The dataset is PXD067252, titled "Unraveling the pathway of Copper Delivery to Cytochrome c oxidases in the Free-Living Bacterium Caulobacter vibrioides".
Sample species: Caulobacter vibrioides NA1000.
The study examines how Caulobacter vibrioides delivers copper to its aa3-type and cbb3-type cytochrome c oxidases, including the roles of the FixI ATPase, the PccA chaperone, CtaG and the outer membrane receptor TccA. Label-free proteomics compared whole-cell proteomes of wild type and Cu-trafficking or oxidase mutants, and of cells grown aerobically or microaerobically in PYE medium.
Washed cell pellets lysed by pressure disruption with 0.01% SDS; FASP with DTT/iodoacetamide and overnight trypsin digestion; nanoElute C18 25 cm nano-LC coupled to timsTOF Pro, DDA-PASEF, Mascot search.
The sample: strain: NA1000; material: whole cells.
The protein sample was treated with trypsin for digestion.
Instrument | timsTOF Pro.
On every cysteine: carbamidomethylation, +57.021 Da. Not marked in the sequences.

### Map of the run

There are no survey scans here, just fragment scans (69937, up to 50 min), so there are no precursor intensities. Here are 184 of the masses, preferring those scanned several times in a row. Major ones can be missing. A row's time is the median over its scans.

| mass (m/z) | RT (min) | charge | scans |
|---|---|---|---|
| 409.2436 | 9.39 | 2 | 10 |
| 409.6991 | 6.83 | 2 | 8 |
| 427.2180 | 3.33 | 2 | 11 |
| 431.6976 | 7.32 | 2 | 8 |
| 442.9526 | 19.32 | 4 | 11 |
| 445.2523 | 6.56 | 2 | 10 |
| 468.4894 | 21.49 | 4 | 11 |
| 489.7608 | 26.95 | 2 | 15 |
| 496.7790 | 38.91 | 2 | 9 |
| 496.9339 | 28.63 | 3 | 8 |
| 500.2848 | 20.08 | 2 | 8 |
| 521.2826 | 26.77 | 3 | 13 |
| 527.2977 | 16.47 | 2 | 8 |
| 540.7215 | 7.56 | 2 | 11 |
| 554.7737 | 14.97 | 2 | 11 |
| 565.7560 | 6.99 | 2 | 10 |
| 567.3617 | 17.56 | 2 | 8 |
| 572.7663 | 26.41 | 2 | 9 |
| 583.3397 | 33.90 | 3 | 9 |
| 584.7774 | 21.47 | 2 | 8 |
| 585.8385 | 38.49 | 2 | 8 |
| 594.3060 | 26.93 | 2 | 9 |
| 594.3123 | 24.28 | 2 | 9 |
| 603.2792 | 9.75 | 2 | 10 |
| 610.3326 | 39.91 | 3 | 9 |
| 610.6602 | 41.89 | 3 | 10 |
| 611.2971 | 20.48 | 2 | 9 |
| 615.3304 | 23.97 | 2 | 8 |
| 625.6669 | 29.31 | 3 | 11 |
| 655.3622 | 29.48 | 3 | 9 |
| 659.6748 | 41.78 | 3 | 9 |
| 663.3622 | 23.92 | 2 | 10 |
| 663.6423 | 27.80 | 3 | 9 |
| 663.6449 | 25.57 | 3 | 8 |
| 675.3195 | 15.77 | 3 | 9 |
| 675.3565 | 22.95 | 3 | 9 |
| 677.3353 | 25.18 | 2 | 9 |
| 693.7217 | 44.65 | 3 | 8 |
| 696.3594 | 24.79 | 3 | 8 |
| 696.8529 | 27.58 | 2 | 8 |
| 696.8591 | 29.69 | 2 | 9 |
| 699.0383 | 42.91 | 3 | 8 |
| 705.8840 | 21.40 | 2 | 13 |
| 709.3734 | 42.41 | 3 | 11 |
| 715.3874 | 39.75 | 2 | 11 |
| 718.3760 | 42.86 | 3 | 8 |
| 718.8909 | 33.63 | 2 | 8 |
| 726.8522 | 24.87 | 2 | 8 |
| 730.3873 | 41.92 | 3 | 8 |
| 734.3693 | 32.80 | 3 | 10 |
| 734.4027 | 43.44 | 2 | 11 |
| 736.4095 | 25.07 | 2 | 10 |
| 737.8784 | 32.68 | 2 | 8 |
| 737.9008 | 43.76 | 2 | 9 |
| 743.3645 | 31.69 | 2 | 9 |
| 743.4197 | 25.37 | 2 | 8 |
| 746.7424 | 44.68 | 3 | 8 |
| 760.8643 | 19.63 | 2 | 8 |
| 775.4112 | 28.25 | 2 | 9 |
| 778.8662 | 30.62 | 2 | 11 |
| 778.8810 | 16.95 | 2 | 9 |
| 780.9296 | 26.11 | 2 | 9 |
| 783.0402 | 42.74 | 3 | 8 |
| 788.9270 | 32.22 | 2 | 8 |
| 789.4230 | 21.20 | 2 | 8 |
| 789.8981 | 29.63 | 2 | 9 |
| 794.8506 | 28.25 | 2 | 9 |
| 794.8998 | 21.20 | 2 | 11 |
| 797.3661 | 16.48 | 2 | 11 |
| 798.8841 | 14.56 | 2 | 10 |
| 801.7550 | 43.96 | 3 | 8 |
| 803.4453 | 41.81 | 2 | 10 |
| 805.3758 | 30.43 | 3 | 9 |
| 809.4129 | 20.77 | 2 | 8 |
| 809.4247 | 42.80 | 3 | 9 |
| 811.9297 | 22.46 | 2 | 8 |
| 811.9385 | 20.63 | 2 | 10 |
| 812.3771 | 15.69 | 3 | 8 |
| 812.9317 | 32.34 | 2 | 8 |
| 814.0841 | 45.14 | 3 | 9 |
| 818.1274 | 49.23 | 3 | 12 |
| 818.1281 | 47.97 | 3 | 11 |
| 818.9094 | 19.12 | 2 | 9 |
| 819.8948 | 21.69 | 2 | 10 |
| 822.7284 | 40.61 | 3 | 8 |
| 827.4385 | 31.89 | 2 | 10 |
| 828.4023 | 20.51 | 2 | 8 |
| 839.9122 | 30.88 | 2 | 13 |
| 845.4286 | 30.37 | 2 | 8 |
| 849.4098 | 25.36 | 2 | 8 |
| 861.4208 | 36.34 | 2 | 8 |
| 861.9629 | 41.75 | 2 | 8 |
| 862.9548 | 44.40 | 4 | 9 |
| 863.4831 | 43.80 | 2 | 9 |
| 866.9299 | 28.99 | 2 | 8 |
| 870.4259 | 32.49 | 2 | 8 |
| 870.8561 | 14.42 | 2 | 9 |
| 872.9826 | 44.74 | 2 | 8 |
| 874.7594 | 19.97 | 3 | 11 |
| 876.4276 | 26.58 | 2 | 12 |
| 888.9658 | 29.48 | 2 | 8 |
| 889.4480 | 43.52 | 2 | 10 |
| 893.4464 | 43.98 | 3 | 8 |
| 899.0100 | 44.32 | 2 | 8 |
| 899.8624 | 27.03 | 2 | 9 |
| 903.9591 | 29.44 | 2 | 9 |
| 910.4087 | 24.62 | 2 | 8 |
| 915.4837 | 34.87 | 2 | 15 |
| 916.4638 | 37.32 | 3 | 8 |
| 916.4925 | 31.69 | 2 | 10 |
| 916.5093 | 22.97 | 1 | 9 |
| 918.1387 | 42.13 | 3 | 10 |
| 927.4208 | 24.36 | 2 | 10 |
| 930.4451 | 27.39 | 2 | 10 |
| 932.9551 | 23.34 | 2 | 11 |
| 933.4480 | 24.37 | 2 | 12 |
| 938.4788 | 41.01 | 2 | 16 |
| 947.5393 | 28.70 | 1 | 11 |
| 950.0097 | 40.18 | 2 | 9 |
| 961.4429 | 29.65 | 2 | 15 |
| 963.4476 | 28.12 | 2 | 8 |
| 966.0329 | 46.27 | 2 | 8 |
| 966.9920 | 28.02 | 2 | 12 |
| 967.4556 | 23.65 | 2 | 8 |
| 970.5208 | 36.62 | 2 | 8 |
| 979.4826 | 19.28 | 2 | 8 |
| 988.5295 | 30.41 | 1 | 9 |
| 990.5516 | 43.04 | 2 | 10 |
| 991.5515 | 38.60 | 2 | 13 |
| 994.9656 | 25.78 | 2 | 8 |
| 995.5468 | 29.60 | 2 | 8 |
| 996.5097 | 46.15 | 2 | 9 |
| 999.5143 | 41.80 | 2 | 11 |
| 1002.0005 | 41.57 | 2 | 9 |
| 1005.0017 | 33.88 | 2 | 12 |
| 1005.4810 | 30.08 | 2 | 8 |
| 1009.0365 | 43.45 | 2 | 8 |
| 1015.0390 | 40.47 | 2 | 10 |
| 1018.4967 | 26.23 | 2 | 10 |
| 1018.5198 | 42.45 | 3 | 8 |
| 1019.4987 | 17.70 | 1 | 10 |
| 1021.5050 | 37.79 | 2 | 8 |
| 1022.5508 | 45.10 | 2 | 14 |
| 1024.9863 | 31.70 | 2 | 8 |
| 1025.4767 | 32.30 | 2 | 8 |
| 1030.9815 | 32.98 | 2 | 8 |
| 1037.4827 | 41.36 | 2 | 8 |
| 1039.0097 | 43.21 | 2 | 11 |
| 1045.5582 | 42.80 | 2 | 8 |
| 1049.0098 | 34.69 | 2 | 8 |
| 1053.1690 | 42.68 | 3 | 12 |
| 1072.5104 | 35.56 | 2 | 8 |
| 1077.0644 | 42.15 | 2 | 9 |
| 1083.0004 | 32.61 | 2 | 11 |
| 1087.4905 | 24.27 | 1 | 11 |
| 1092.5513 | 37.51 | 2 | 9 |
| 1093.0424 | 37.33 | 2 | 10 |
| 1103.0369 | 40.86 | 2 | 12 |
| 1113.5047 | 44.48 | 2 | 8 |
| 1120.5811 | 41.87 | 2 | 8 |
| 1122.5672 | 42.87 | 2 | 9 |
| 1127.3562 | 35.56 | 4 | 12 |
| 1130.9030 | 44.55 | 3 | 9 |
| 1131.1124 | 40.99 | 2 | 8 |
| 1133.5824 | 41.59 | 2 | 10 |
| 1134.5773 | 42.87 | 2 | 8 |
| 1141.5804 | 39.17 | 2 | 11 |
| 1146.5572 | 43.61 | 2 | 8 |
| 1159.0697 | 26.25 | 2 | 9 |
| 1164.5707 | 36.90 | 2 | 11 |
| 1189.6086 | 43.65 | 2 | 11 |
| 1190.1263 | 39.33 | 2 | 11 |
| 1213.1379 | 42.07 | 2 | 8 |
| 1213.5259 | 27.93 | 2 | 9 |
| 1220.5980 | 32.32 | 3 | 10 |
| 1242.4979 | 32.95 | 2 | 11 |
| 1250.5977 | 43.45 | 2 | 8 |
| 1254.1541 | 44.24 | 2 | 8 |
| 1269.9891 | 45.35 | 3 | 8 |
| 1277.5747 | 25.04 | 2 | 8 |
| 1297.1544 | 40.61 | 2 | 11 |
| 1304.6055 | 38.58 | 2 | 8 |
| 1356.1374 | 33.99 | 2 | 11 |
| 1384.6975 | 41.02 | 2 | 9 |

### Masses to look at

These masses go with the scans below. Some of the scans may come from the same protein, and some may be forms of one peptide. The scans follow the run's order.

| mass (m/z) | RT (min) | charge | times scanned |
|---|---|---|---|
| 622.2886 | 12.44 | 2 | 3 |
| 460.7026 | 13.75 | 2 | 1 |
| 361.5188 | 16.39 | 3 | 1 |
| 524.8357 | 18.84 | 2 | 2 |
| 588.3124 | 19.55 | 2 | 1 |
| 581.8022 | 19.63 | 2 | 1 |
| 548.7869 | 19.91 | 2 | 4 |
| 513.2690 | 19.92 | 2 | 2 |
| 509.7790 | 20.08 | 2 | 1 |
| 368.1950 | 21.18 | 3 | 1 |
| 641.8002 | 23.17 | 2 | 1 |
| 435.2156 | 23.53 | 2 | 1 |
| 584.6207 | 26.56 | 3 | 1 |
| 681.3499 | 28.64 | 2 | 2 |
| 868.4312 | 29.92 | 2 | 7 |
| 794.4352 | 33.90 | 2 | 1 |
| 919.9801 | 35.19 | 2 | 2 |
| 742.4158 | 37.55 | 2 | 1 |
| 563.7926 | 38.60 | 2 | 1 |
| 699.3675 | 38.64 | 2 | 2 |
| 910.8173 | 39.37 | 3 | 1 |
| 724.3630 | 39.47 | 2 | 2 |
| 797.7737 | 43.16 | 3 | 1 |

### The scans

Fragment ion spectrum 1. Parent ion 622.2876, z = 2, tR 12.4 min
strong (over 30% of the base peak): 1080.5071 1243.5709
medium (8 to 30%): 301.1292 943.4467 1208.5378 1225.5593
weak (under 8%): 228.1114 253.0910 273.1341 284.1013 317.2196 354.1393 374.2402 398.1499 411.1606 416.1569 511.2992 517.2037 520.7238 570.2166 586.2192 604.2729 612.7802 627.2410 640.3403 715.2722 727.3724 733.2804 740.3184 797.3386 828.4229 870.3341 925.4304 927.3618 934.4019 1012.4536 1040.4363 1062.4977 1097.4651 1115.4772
Annotated peaks: y3 317.2196, y4 374.2402, y5 511.2992, y6 640.3403, y7 727.3724, y8 828.4229, y9 943.4467, y10 1080.5071, b2 301.1292, b3 416.1569, b4 517.2037, b6 733.2804, b7 870.3341, b8 927.3618, b9 1040.4363, b9^2 520.7238, b10 1097.4651, y9-H2O 925.4304, y10-H2O 1062.4977, b3-H2O 398.1499, b5-H2O 586.2192, b6-H2O 715.2722, a2 273.1341, a9 1012.4536, parent 1243.5709, int HD 253.0910, int HDT 354.1393, int SEHG 411.1606
Best match: YHDTSEHGLGK (prob. 99%)
From: Porin (CCNA_02741, A0A0H3CBE4)

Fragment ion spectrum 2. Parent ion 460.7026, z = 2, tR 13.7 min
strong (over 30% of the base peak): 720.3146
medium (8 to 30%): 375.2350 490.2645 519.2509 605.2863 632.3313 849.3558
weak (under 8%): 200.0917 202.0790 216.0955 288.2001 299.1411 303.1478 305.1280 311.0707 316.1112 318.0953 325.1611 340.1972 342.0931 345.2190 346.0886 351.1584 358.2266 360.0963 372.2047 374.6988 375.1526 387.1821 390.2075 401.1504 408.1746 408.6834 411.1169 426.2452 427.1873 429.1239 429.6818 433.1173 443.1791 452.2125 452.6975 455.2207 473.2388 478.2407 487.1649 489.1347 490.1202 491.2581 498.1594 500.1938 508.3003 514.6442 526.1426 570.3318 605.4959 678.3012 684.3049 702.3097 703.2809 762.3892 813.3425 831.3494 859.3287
Annotated peaks: y2 288.2001, y3 375.2350, y4 490.2645, y5 605.2863, y5^2 303.1478, y6 720.3146, y7 849.3558, b3 316.1112, y4-NH3 473.2388, y6-H2O 702.3097, y6-NH3 703.2809, y7-H2O 831.3494, int DDS 318.0953, int DDD 346.0886, int DDDS 433.1173
Best match: AEDDDSLR (prob. 99%)
From: Two-component receiver protein CpdR (cpdR, A0A0H3C5J9)

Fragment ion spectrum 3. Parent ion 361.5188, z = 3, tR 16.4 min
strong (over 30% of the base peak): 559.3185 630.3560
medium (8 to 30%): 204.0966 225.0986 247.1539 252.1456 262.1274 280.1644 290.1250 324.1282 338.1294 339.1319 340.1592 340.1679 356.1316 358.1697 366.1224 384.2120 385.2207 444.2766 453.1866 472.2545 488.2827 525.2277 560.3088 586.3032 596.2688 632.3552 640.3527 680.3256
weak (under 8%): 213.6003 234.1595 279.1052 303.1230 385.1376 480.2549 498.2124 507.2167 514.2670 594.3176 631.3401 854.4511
Annotated peaks: y4 488.2827, y5 559.3185, y5^2 280.1644, y6 630.3560, y7^2 384.2120, y8 854.4511, b4 453.1866, y3-NH3 358.1697, int SH 225.0986
Best match: PMSHAALEAR (prob. 99%)
From: BolA-related transcriptional regulator (CCNA_02589, A0A0H3CCI0)

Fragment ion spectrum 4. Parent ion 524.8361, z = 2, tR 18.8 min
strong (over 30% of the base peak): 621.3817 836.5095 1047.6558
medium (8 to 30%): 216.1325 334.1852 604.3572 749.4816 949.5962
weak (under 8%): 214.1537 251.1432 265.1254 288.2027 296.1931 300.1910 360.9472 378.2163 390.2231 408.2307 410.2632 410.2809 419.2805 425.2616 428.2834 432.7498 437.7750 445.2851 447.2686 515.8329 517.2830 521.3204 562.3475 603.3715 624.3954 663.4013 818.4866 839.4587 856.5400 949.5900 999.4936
Annotated peaks: y2 288.2027, y3 425.2616, y5 621.3817, y6 749.4816, y7 836.5095, y8 949.5962, b3 300.1910, b4 428.2834, b8^2 437.7750, y3-NH3 408.2307, y5-NH3 604.3572, b8-H2O 856.5400, parent-H2O^2 515.8329, int SK 216.1325, int PVH 334.1852, int PVHL 447.2686
Best match: VLSKPVHLR (prob. 99%)
From: Two-component receiver protein CpdR (cpdR, A0A0H3C5J9)

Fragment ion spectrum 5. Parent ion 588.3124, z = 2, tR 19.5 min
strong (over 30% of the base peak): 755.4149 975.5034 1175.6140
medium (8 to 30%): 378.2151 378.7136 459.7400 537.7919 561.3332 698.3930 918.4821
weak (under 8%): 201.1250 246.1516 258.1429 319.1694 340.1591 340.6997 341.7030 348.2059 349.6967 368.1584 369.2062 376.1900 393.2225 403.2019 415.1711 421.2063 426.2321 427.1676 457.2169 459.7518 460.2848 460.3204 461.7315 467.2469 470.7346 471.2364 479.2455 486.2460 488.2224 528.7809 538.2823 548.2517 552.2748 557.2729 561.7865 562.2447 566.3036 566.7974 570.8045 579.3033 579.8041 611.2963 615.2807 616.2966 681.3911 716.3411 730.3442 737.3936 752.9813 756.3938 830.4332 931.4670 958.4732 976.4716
Annotated peaks: y2 246.1516, y4 460.2848, y5 561.3332, y6 698.3930, y6^2 349.6967, y7 755.4149, y7^2 378.2151, y8 918.4821, y8^2 459.7400, y9 975.5034, y10^2 537.7919, b2 201.1250, b3 258.1429, b4 421.2063, b6 615.2807, b7 716.3411, y6-H2O^2 340.6997, y7-H2O 737.3936, y7-H2O^2 369.2062, y9-NH3 958.4732, y9-H2O^2 479.2455, y10-H2O^2 528.7809, b4-H2O 403.2019, parent-H2O^2 579.3033, parent-NH3^2 579.8041, parent 1175.6140, int GYGH 415.1711
Best match: TVGYGHTLTAR (prob. 99%)
From: Lysozyme (spmX, A0A0H3C9Y4)

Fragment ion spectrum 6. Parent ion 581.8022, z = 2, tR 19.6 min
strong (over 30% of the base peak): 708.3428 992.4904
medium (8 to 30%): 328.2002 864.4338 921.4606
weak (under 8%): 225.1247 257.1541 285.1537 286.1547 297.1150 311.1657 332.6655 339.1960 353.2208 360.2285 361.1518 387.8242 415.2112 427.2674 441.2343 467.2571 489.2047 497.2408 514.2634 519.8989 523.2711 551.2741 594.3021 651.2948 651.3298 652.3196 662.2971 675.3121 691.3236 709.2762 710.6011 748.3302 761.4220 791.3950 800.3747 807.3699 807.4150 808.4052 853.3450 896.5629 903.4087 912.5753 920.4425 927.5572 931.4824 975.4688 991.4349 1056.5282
Annotated peaks: y4 523.2711, y5 594.3021, y6 651.3298, y7 708.3428, y8 807.4150, y9 864.4338, y10 921.4606, y11 992.4904, y7-NH3 691.3236, y11-NH3 975.4688
Best match: AVAGGVGGANYAR (prob. 99%)
From: Killing protein CdzD (cdzD, A0A0H3J1I9)

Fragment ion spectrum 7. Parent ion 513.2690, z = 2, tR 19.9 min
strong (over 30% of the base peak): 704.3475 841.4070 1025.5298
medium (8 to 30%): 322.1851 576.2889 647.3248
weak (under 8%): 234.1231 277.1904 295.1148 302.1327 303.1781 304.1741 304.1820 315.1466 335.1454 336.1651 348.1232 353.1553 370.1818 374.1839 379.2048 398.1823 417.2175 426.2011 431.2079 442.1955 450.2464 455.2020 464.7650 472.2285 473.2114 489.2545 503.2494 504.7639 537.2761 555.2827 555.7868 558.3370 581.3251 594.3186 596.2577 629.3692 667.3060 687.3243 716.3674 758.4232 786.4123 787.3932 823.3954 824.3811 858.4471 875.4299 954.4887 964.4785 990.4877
Annotated peaks: y3 303.1781, y4 489.2545, y5 576.2889, y6 647.3248, y7 704.3475, y8 841.4070, y9 954.4887, b3 322.1851, b4 379.2048, b5 450.2464, b6 537.2761, y4-NH3 472.2285, y7-NH3 687.3243, y8-H2O 823.3954, y8-NH3 824.3811, b3-H2O 304.1741, parent 1025.5298, int WGA 315.1466, int HGAS 353.1553
Best match: AIHGASWGAR (prob. 99%)
From: Killing protein CdzD (cdzD, A0A0H3J1I9)

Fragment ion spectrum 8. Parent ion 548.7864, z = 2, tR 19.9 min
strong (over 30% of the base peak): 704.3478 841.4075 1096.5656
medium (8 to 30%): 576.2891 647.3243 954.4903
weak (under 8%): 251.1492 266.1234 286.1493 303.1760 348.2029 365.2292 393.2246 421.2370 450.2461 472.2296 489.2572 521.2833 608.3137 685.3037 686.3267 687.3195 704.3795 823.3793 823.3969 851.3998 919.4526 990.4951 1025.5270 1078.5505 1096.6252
Relative to scan 7, the neutral mass is about 71.03 Da heavier. The peaks in common include that scan's y3, y4, y5, y6, y7, y8 and y9. Shifted by that mass: scan 7's b3 to 393.2246 (b4 here), b4 to 450.2461 (b5 here), b5 to 521.2833 (b6 here), b6 to 608.3137 (b7 here).
Annotated peaks: y3 303.1760, y4 489.2572, y5 576.2891, y6 647.3243, y7 704.3478, y8 841.4075, y9 954.4903, y10 1025.5270, b4 393.2246, b5 450.2461, b6 521.2833, b7 608.3137, y3-NH3 286.1493, y4-NH3 472.2296, y7-NH3 687.3195, y8-H2O 823.3969, a4 365.2292, parent 1096.5656, int IH 251.1492, int HGA 266.1234
Best match: AAIHGASWGAR (prob. 99%)
From: Killing protein CdzD (cdzD, A0A0H3J1I9)

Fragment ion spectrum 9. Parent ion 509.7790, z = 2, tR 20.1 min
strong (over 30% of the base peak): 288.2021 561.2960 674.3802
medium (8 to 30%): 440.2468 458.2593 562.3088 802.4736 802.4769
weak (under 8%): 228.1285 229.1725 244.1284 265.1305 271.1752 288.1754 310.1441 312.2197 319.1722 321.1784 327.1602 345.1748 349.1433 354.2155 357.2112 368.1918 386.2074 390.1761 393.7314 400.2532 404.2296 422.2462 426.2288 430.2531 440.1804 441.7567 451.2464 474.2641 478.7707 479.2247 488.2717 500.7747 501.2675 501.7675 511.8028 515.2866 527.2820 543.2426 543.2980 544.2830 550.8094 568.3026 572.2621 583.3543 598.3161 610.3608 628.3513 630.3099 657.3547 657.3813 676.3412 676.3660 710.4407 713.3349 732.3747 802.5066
Annotated peaks: y2 288.2021, y4 474.2641, y5 561.2960, y6 674.3802, y7 802.4769, b3 345.1748, b4 458.2593, y2-NH3 271.1752, y6-NH3 657.3547, b4-H2O 440.2468, b5-H2O 527.2820, b6-H2O 598.3161, parent-H2O^2 500.7747, parent-NH3^2 501.2675, int DK 244.1284, int DKL 357.2112, int KLSA 400.2532, parent-NH3^2 iso1 501.7675
Best match: TDKLSADLR (prob. 99%)
From: Porin (CCNA_02741, A0A0H3CBE4)

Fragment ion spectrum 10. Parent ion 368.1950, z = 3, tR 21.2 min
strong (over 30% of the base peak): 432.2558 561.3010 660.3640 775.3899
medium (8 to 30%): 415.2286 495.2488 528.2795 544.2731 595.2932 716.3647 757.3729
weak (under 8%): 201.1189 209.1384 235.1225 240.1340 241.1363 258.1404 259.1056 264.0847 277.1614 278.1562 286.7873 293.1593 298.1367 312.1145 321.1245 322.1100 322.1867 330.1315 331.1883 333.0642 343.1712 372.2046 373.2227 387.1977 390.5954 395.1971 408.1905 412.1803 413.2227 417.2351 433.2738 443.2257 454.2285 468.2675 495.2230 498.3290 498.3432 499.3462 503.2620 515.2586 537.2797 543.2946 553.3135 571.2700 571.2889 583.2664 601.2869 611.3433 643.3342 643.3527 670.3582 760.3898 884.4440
Annotated peaks: no ion series assigned
Best match: unassigned

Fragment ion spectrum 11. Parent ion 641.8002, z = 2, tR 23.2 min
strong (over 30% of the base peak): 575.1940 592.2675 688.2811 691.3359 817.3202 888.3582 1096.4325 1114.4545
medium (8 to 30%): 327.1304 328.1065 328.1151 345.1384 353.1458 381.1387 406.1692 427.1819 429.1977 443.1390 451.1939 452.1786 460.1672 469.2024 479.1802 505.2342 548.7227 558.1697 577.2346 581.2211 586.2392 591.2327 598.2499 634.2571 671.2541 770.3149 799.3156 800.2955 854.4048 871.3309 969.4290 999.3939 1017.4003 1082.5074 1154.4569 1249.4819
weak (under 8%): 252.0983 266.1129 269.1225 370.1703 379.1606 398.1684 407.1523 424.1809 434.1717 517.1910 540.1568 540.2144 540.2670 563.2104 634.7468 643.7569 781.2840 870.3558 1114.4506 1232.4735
Annotated peaks: y5 505.2342, y8 854.4048, y9 969.4290, y10 1082.5074, b4 429.1977, b5 592.2675, b6 691.3359
Best match: AEIDYVSGGSER (prob. 99%)
From: Killing protein CdzD (cdzD, A0A0H3J1I9)

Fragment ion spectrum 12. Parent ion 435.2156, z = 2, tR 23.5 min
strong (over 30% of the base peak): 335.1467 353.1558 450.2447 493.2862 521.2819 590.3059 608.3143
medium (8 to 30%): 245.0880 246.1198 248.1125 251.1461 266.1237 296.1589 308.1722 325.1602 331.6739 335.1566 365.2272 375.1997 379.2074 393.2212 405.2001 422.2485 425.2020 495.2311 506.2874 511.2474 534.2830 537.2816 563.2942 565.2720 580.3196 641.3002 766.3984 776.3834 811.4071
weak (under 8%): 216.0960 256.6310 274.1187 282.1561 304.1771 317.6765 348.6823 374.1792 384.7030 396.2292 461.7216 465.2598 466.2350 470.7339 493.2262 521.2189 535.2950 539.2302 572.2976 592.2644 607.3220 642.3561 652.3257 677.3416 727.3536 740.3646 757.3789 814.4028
Relative to scan 8, this peptide measures about 227.14 Da lighter. Shared peaks include that scan's b4, b5, b6 and b7. Moved by the same mass: scan 8's y9 to 727.3536 (y7 here).
Annotated peaks: y7 727.3536, b4 393.2212, b5 450.2447, b6 521.2819, b7 608.3143, b7-H2O 590.3059, b8-H2O 776.3834, a4 365.2272, a5 422.2485, a6 493.2862, a7 580.3196, int GAS 216.0960, int HGA 266.1237, int IHG 308.1722, int HGAS 353.1558, int AIHG 379.2074
Best match: AAIHGASWG (prob. 98%)
From: Killing protein CdzD (cdzD, A0A0H3J1I9)

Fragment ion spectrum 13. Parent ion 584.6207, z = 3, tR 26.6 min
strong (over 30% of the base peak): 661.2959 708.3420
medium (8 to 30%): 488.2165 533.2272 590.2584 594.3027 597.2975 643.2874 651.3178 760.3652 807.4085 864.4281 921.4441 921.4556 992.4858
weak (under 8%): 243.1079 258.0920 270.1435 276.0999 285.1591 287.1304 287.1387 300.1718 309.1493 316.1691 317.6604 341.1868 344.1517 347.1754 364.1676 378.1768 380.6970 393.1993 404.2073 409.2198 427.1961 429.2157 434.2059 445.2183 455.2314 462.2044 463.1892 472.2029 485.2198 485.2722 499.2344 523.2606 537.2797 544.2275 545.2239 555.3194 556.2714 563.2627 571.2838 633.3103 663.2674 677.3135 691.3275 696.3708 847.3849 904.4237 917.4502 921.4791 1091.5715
Relative to scan 6, the neutral mass is about 589.25 Da heavier. The peaks in common include scan 6's y4, y5, y6, y7, y8, y9, y10 and y11.
Annotated peaks: y3 409.2198, y4 523.2606, y5 594.3027, y6 651.3178, y7 708.3420, y8 807.4085, y8^2 404.2073, y9 864.4281, y10 921.4556, y11 992.4858, y12 1091.5715, b3 276.0999, b5 462.2044, b7 590.2584, b8 661.2959, b9 760.3652, y10-NH3 904.4237, b3-H2O 258.0920, b8-CH4SO 597.2975, b8-H2O 643.2874, b9-CH4SO 696.3708, a5 434.2059, int GAN 243.1079
Best match: GAM(ox)VSGAAVAGGVGGANYAR (prob. 99%)
From: Killing protein CdzD (cdzD, A0A0H3J1I9)

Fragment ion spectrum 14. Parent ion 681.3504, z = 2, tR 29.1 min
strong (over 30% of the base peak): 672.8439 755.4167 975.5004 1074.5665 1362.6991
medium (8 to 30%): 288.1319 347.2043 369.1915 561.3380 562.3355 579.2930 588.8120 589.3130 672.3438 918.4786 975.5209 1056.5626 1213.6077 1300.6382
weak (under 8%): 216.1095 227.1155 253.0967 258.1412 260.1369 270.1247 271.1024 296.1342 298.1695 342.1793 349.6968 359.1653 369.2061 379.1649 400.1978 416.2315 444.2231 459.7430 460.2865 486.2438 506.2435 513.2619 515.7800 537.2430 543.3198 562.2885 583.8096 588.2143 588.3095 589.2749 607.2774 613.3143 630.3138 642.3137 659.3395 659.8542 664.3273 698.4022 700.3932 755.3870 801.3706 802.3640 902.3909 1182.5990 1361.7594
Compared with scan 5, this peptide measures about 186.08 Da heavier. Recurring here: scan 5's y4, y5, y6, y6^2, y7, y8, y8^2 and y9. Moved by the same mass: that scan's b3 to 444.2231 (b4 here), b4 to 607.2774 (b5 here), b6 to 801.3706 (b7 here).
Annotated peaks: y3 347.2043, y4 460.2865, y5 561.3380, y6 698.4022, y6^2 349.6968, y7 755.4167, y8 918.4786, y8^2 459.7430, y9 975.5004, y10 1074.5665, y11^2 588.3095, b2 288.1319, b4 444.2231, b5 607.2774, b7 801.3706, y5-H2O 543.3198, y7-H2O^2 369.2061, y10-H2O 1056.5626, b2-H2O 270.1247, b3-H2O 369.1915, b5-H2O 589.2749, a2 260.1369, a4 416.2315, a5 579.2930, parent-H2O^2 672.3438, parent-NH3^2 672.8439, int GHT 296.1342, y11^2 iso1 588.8120, y11^2 iso2 589.3130
Best match: WTVGYGHTLTAR (prob. 99%)
From: Lysozyme (spmX, A0A0H3C9Y4)

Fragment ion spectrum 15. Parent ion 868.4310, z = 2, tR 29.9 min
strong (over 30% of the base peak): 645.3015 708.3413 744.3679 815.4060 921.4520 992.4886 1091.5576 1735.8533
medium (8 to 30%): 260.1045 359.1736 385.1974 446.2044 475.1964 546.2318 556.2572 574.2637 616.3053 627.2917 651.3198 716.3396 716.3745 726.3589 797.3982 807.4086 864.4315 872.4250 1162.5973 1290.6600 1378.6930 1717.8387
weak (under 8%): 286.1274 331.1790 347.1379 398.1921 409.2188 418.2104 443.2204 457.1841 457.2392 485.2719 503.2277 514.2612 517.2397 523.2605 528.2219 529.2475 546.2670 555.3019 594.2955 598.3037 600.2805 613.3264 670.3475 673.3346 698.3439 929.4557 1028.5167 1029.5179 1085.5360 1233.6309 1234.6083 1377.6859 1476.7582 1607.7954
Compared with scan 13, the neutral mass is about 15.99 Da lighter. The peaks in common include scan 13's y5, y6, y7, y8, y9, y10, y11 and y12. Shifted by that mass: that scan's b3 to 260.1045, b5 to 446.2044, b7 to 574.2637, b8 to 645.3015, b9 to 744.3679.
Annotated peaks: y3 409.2188, y4 523.2605, y5 594.2955, y6 651.3198, y7 708.3413, y8 807.4086, y9 864.4315, y10 921.4520, y11 992.4886, y12 1091.5576, y13 1162.5973, y14 1233.6309, y15 1290.6600, y16 1377.6859, y17 1476.7582, y18 1607.7954, b3 260.1045, b4 359.1736, b5 446.2044, b6 503.2277, b7 574.2637, b8 645.3015, b9 744.3679, b10 815.4060, b11 872.4250, b12 929.4557, b13 1028.5167, b14 1085.5360, b7-H2O 556.2572, b8-H2O 627.2917, b9-H2O 726.3589, b10-H2O 797.3982, a4 331.1790, a5 418.2104, a7 546.2670, a9 716.3745, parent 1735.8533, b13 iso1 1029.5179
Best match: GAMVSGAAVAGGVGGANYAR (prob. 99%)
From: Killing protein CdzD (cdzD, A0A0H3J1I9)

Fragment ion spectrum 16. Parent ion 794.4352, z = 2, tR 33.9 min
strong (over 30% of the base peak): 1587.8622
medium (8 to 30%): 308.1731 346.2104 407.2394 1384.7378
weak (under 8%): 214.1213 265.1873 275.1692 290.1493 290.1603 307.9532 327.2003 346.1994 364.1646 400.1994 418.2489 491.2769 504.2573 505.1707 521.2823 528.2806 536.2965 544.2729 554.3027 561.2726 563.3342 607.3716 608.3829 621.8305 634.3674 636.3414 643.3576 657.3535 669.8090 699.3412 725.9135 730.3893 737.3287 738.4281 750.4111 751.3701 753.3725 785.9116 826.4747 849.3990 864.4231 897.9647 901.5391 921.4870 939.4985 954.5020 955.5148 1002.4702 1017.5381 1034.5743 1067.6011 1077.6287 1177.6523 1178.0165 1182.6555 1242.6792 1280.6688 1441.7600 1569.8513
Annotated peaks: y3 275.1692, y4 346.2104, y6 554.3027, y8 738.4281, y10 954.5020, y11 1067.6011, y15^2 725.9135, b3 308.1731, b4 407.2394, b5 521.2823, b6 634.3674, b9 921.4870, b10 1034.5743, b12 1242.6792, b12^2 621.8305, b13^2 657.3535, b14 1384.7378, b15 1441.7600, b3-H2O 290.1603, b5-NH3 504.2573, b10-NH3 1017.5381, parent-NH3^2 785.9116, parent 1587.8622, int AAA 214.1213
Best match: HAVVNISEAIHAAAGK (prob. 99%)
From: Beta-ketoacyl-[acyl-carrier-protein] synthase III (fabH, Q9A8I4)

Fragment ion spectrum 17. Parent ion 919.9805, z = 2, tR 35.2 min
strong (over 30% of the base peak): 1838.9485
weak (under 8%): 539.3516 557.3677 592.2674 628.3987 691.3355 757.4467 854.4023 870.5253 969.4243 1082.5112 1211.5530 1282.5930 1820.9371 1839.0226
Against scan 11, this peptide measures about 556.36 Da heavier. Recurring here: that scan's y8, y9 and y10.
Annotated peaks: y6 592.2674, y7 691.3355, y8 854.4023, y9 969.4243, y10 1082.5112, y11 1211.5530, y12 1282.5930, b5 557.3677, b6 628.3987, b7 757.4467, b8 870.5253, b5-H2O 539.3516, parent 1838.9485
Best match: KTLTLAEIDYVSGGSER (prob. 90%)
From: Killing protein CdzD (cdzD, A0A0H3J1I9)

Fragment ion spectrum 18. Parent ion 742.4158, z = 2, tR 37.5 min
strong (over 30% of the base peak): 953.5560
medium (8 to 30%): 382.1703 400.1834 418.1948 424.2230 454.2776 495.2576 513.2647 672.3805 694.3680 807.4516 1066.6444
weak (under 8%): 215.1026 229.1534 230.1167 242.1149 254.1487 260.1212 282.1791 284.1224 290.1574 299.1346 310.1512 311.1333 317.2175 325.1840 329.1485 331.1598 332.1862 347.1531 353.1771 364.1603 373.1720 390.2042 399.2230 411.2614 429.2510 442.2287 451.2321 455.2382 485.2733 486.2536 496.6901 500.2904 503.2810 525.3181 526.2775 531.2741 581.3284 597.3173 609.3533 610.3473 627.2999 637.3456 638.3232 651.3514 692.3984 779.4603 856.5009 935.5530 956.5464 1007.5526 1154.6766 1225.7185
Annotated peaks: y3 317.2175, y4 454.2776, y5 525.3181, y6 672.3805, y8 856.5009, y9 953.5560, y10 1066.6444, b3 260.1212, b4 331.1598, b5 418.1948, b6 531.2741, b3-H2O 242.1149, b5-H2O 400.1834, b6-H2O 513.2647, a6 503.2810, int PLA 282.1791, int SIPL 411.2614, int PLAF 429.2510, int PLAFAH 637.3456
Best match: TSAASIPLAFAHGIK (prob. 99%)
From: Beta-ketoacyl-[acyl-carrier-protein] synthase III (fabH, Q9A8I4)

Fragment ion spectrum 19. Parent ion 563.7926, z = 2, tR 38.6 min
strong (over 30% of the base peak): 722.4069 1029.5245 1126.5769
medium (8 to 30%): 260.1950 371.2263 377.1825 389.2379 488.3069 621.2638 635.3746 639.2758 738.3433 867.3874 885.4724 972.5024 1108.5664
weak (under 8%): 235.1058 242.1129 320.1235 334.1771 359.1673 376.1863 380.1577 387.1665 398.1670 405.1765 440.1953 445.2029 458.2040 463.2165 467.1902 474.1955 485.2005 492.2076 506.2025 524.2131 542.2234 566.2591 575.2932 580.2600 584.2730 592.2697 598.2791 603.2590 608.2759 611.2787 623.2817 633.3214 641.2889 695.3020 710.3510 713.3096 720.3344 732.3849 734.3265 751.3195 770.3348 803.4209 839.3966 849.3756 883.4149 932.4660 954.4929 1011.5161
Annotated peaks: y2 260.1950, y3 389.2379, y4 488.3069, y5 635.3746, y6 722.4069, y7 885.4724, y8 972.5024, y9 1029.5245, b3 242.1129, b4 405.1765, b5 492.2076, b6 639.2758, b7 738.3433, b8 867.3874, y3-H2O 371.2263, y8-H2O 954.4929, y9-H2O 1011.5161, b4-H2O 387.1665, b5-H2O 474.1955, b6-H2O 621.2638, b7-H2O 720.3344, b8-H2O 849.3756, a4 377.1825, a6 611.2787, a7 710.3510, a8 839.3966, parent 1126.5769, int SF 235.1058, int SFV 334.1771, int FVE 376.1863, int YSF-H2O 380.1577, int YSF 398.1670, int SFVE 463.2165, int SYSF 485.2005
Best match: PGSYSFVELK (prob. 99%)
From: Porin (CCNA_02741, A0A0H3CBE4)

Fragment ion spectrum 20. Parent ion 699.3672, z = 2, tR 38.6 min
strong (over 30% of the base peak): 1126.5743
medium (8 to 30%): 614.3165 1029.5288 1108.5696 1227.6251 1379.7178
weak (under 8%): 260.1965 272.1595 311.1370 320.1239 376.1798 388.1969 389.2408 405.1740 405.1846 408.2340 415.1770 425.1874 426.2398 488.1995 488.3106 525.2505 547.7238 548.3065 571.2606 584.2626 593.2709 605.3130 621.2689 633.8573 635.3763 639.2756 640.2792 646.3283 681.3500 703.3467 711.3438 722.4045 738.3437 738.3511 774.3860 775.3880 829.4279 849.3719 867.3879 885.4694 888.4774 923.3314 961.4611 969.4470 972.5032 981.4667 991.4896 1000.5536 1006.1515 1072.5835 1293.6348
Compared with scan 19, the neutral mass is about 271.15 Da heavier. Recurring here: scan 19's y2, y3, y4, y5, y6, y7, y8 and y9.
Annotated peaks: y2 260.1965, y3 389.2408, y4 488.3106, y5 635.3763, y6 722.4045, y7 885.4694, y8 972.5032, y9 1029.5288, y10 1126.5743, y11 1227.6251, y11^2 614.3165, b3 272.1595, b5 426.2398, y10-H2O 1108.5696, y11-H2O^2 605.3130, b10-H2O 991.4896, int PGSY 405.1740, int PGSYSF 639.2756
Best match: GLTPGSYSFVELK (prob. 99%)
From: Porin (CCNA_02741, A0A0H3CBE4)

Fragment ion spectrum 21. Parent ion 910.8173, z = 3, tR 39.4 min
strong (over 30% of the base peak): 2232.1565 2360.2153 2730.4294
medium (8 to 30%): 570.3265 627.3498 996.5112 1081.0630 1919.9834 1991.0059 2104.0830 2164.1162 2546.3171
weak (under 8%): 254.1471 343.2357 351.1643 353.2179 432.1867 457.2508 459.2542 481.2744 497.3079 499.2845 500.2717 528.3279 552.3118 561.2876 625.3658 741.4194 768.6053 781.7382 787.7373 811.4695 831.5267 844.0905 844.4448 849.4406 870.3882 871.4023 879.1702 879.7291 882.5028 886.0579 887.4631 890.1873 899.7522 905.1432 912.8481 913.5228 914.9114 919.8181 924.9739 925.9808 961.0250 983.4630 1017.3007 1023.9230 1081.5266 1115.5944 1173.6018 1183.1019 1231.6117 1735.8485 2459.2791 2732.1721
Annotated peaks: y16 1735.8485, y17^2 924.9739, y18 1919.9834, y19 1991.0059, y20 2104.0830, y21^2 1081.0630, y22 2232.1565, y23 2360.2153, y24 2459.2791, y25 2546.3171, y25^3 849.4406, b5 499.2845, b6 570.3265, b7 627.3498, b9 811.4695, b10 882.5028, b3-H2O 254.1471, b4-H2O 353.2179, b5-H2O 481.2744, b6-H2O 552.3118, parent-NH3^3 905.1432, parent 2730.4294
Best match: ALSVQAGLAALSERPGAEPVMIHDAAR (prob. 90%)
From: Bifunctional enzyme IspD/IspF (ispDF, B8GW85)

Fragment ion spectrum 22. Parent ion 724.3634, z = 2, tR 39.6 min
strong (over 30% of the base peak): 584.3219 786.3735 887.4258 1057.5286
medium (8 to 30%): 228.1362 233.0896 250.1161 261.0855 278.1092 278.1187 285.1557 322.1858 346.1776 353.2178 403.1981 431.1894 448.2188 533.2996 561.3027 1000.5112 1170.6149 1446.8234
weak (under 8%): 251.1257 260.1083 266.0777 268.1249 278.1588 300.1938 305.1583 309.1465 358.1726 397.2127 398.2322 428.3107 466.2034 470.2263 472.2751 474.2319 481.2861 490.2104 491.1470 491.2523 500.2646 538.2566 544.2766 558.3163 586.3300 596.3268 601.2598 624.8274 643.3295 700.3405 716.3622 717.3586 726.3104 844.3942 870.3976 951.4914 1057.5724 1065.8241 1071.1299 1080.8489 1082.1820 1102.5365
Annotated peaks: y2 322.1858, y4 584.3219, y6 786.3735, y7 887.4258, y8 1000.5112, y9 1057.5286, y10 1170.6149, b2 278.1092, b4 448.2188, b5 561.3027, y2-NH3 305.1583, y7-NH3 870.3976, b2-NH3 261.0855, b4-NH3 431.1894, b5-NH3 544.2766, a2 250.1161, int NL 228.1362, int NLG 285.1557
Best match: YNLGITSDYVFR (prob. 40%) / YNLGLTSDYVFR (prob. 40%) / YNIGLTSDYVFR (prob. 20%)
Mass alone cannot separate the I and L versions.
From: Porin (CCNA_02741, A0A0H3CBE4)

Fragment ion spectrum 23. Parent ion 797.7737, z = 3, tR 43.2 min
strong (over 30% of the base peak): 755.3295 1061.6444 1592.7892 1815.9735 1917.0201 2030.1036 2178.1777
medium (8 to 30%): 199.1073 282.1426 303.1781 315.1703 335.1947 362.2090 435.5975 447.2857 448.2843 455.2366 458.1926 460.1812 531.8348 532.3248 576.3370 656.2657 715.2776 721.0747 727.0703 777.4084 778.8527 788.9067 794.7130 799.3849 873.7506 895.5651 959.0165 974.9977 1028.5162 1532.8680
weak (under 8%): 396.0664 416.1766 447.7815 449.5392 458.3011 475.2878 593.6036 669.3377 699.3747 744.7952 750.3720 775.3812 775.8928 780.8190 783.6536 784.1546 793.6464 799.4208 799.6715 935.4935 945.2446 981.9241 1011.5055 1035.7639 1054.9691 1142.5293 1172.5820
Annotated peaks: y8^2 447.2857, y10 1061.6444, y14 1532.8680, y17 1815.9735, y18 1917.0201, y18^2 959.0165, y19 2030.1036, b3 362.2090, b4 475.2878, b5 576.3370, int PSP 282.1426, int PAN(deam)GEW 656.2657
Best match: TLFLTPAN(deam)GEWVPAPSPVLRPK (prob. 65%)
From: Lysozyme (spmX, A0A0H3C9Y4), if the peptide is right

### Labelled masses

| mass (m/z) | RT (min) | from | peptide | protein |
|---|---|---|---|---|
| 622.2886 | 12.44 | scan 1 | YHDTSEHGLGK | Porin (A0A0H3CBE4) |
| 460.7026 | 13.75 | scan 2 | AEDDDSLR | cpdR |
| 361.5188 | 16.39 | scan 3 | PMSHAALEAR | BolA-related transcriptional regulator (A0A0H3CCI0) |
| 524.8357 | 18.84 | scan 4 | VLSKPVHLR | cpdR |
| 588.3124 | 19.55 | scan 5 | TVGYGHTLTAR | spmX |
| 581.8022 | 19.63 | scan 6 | AVAGGVGGANYAR | cdzD |
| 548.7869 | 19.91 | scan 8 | AAIHGASWGAR | cdzD |
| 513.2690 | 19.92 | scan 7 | AIHGASWGAR | cdzD |
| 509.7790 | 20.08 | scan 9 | TDKLSADLR | Porin (A0A0H3CBE4) |
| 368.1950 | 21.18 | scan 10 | no label | - |
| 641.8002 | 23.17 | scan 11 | AEIDYVSGGSER | cdzD |
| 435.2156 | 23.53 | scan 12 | AAIHGASWG | cdzD |
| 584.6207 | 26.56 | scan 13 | GAM(ox)VSGAAVAGGVGGANYAR | cdzD |
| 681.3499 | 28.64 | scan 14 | WTVGYGHTLTAR | spmX |
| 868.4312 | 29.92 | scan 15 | GAMVSGAAVAGGVGGANYAR | cdzD |
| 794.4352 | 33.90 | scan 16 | HAVVNISEAIHAAAGK | fabH |
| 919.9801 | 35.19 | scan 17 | KTLTLAEIDYVSGGSER | cdzD |
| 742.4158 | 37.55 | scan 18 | TSAASIPLAFAHGIK | fabH |
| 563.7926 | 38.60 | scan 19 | PGSYSFVELK | Porin (A0A0H3CBE4) |
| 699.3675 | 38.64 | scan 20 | GLTPGSYSFVELK | Porin (A0A0H3CBE4) |
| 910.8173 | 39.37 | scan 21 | ALSVQAGLAALSERPGAEPVMIHDAAR | ispDF |
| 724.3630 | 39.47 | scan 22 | YNLGITSDYVFR (I or L uncertain) | Porin (A0A0H3CBE4) |
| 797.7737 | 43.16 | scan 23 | TLFLTPAN(deam)GEWVPAPSPVLRPK (uncertain) | spmX, if the peptide is right |

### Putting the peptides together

- Scans 1, 9, 19, 20 and 22: 5 peptides of Porin (CCNA_02741, A0A0H3CBE4). These scans cover residues 30-41, 112-124 and 197-216 of its 230 residues.
- Scans 2 and 4: 2 peptides of Two-component receiver protein CpdR (cpdR, A0A0H3C5J9). These scans cover residues 7-14 and 98-106 of its 118 residues.
- Scans 5 and 14: 2 peptides of Lysozyme (spmX, A0A0H3C9Y4). These scans cover residues 33-44 of its 431 residues. Scan 23 may belong here too.
- Scans 6, 7, 8, 11, 12, 13, 15 and 17: 7 peptides of Killing protein CdzD (cdzD, A0A0H3J1I9). These scans cover residues 2-49 of its 84 residues.
- Scans 16 and 18: 2 peptides of Beta-ketoacyl-[acyl-carrier-protein] synthase III (fabH, Q9A8I4). These scans cover residues 220-235 and 280-294 of its 322 residues.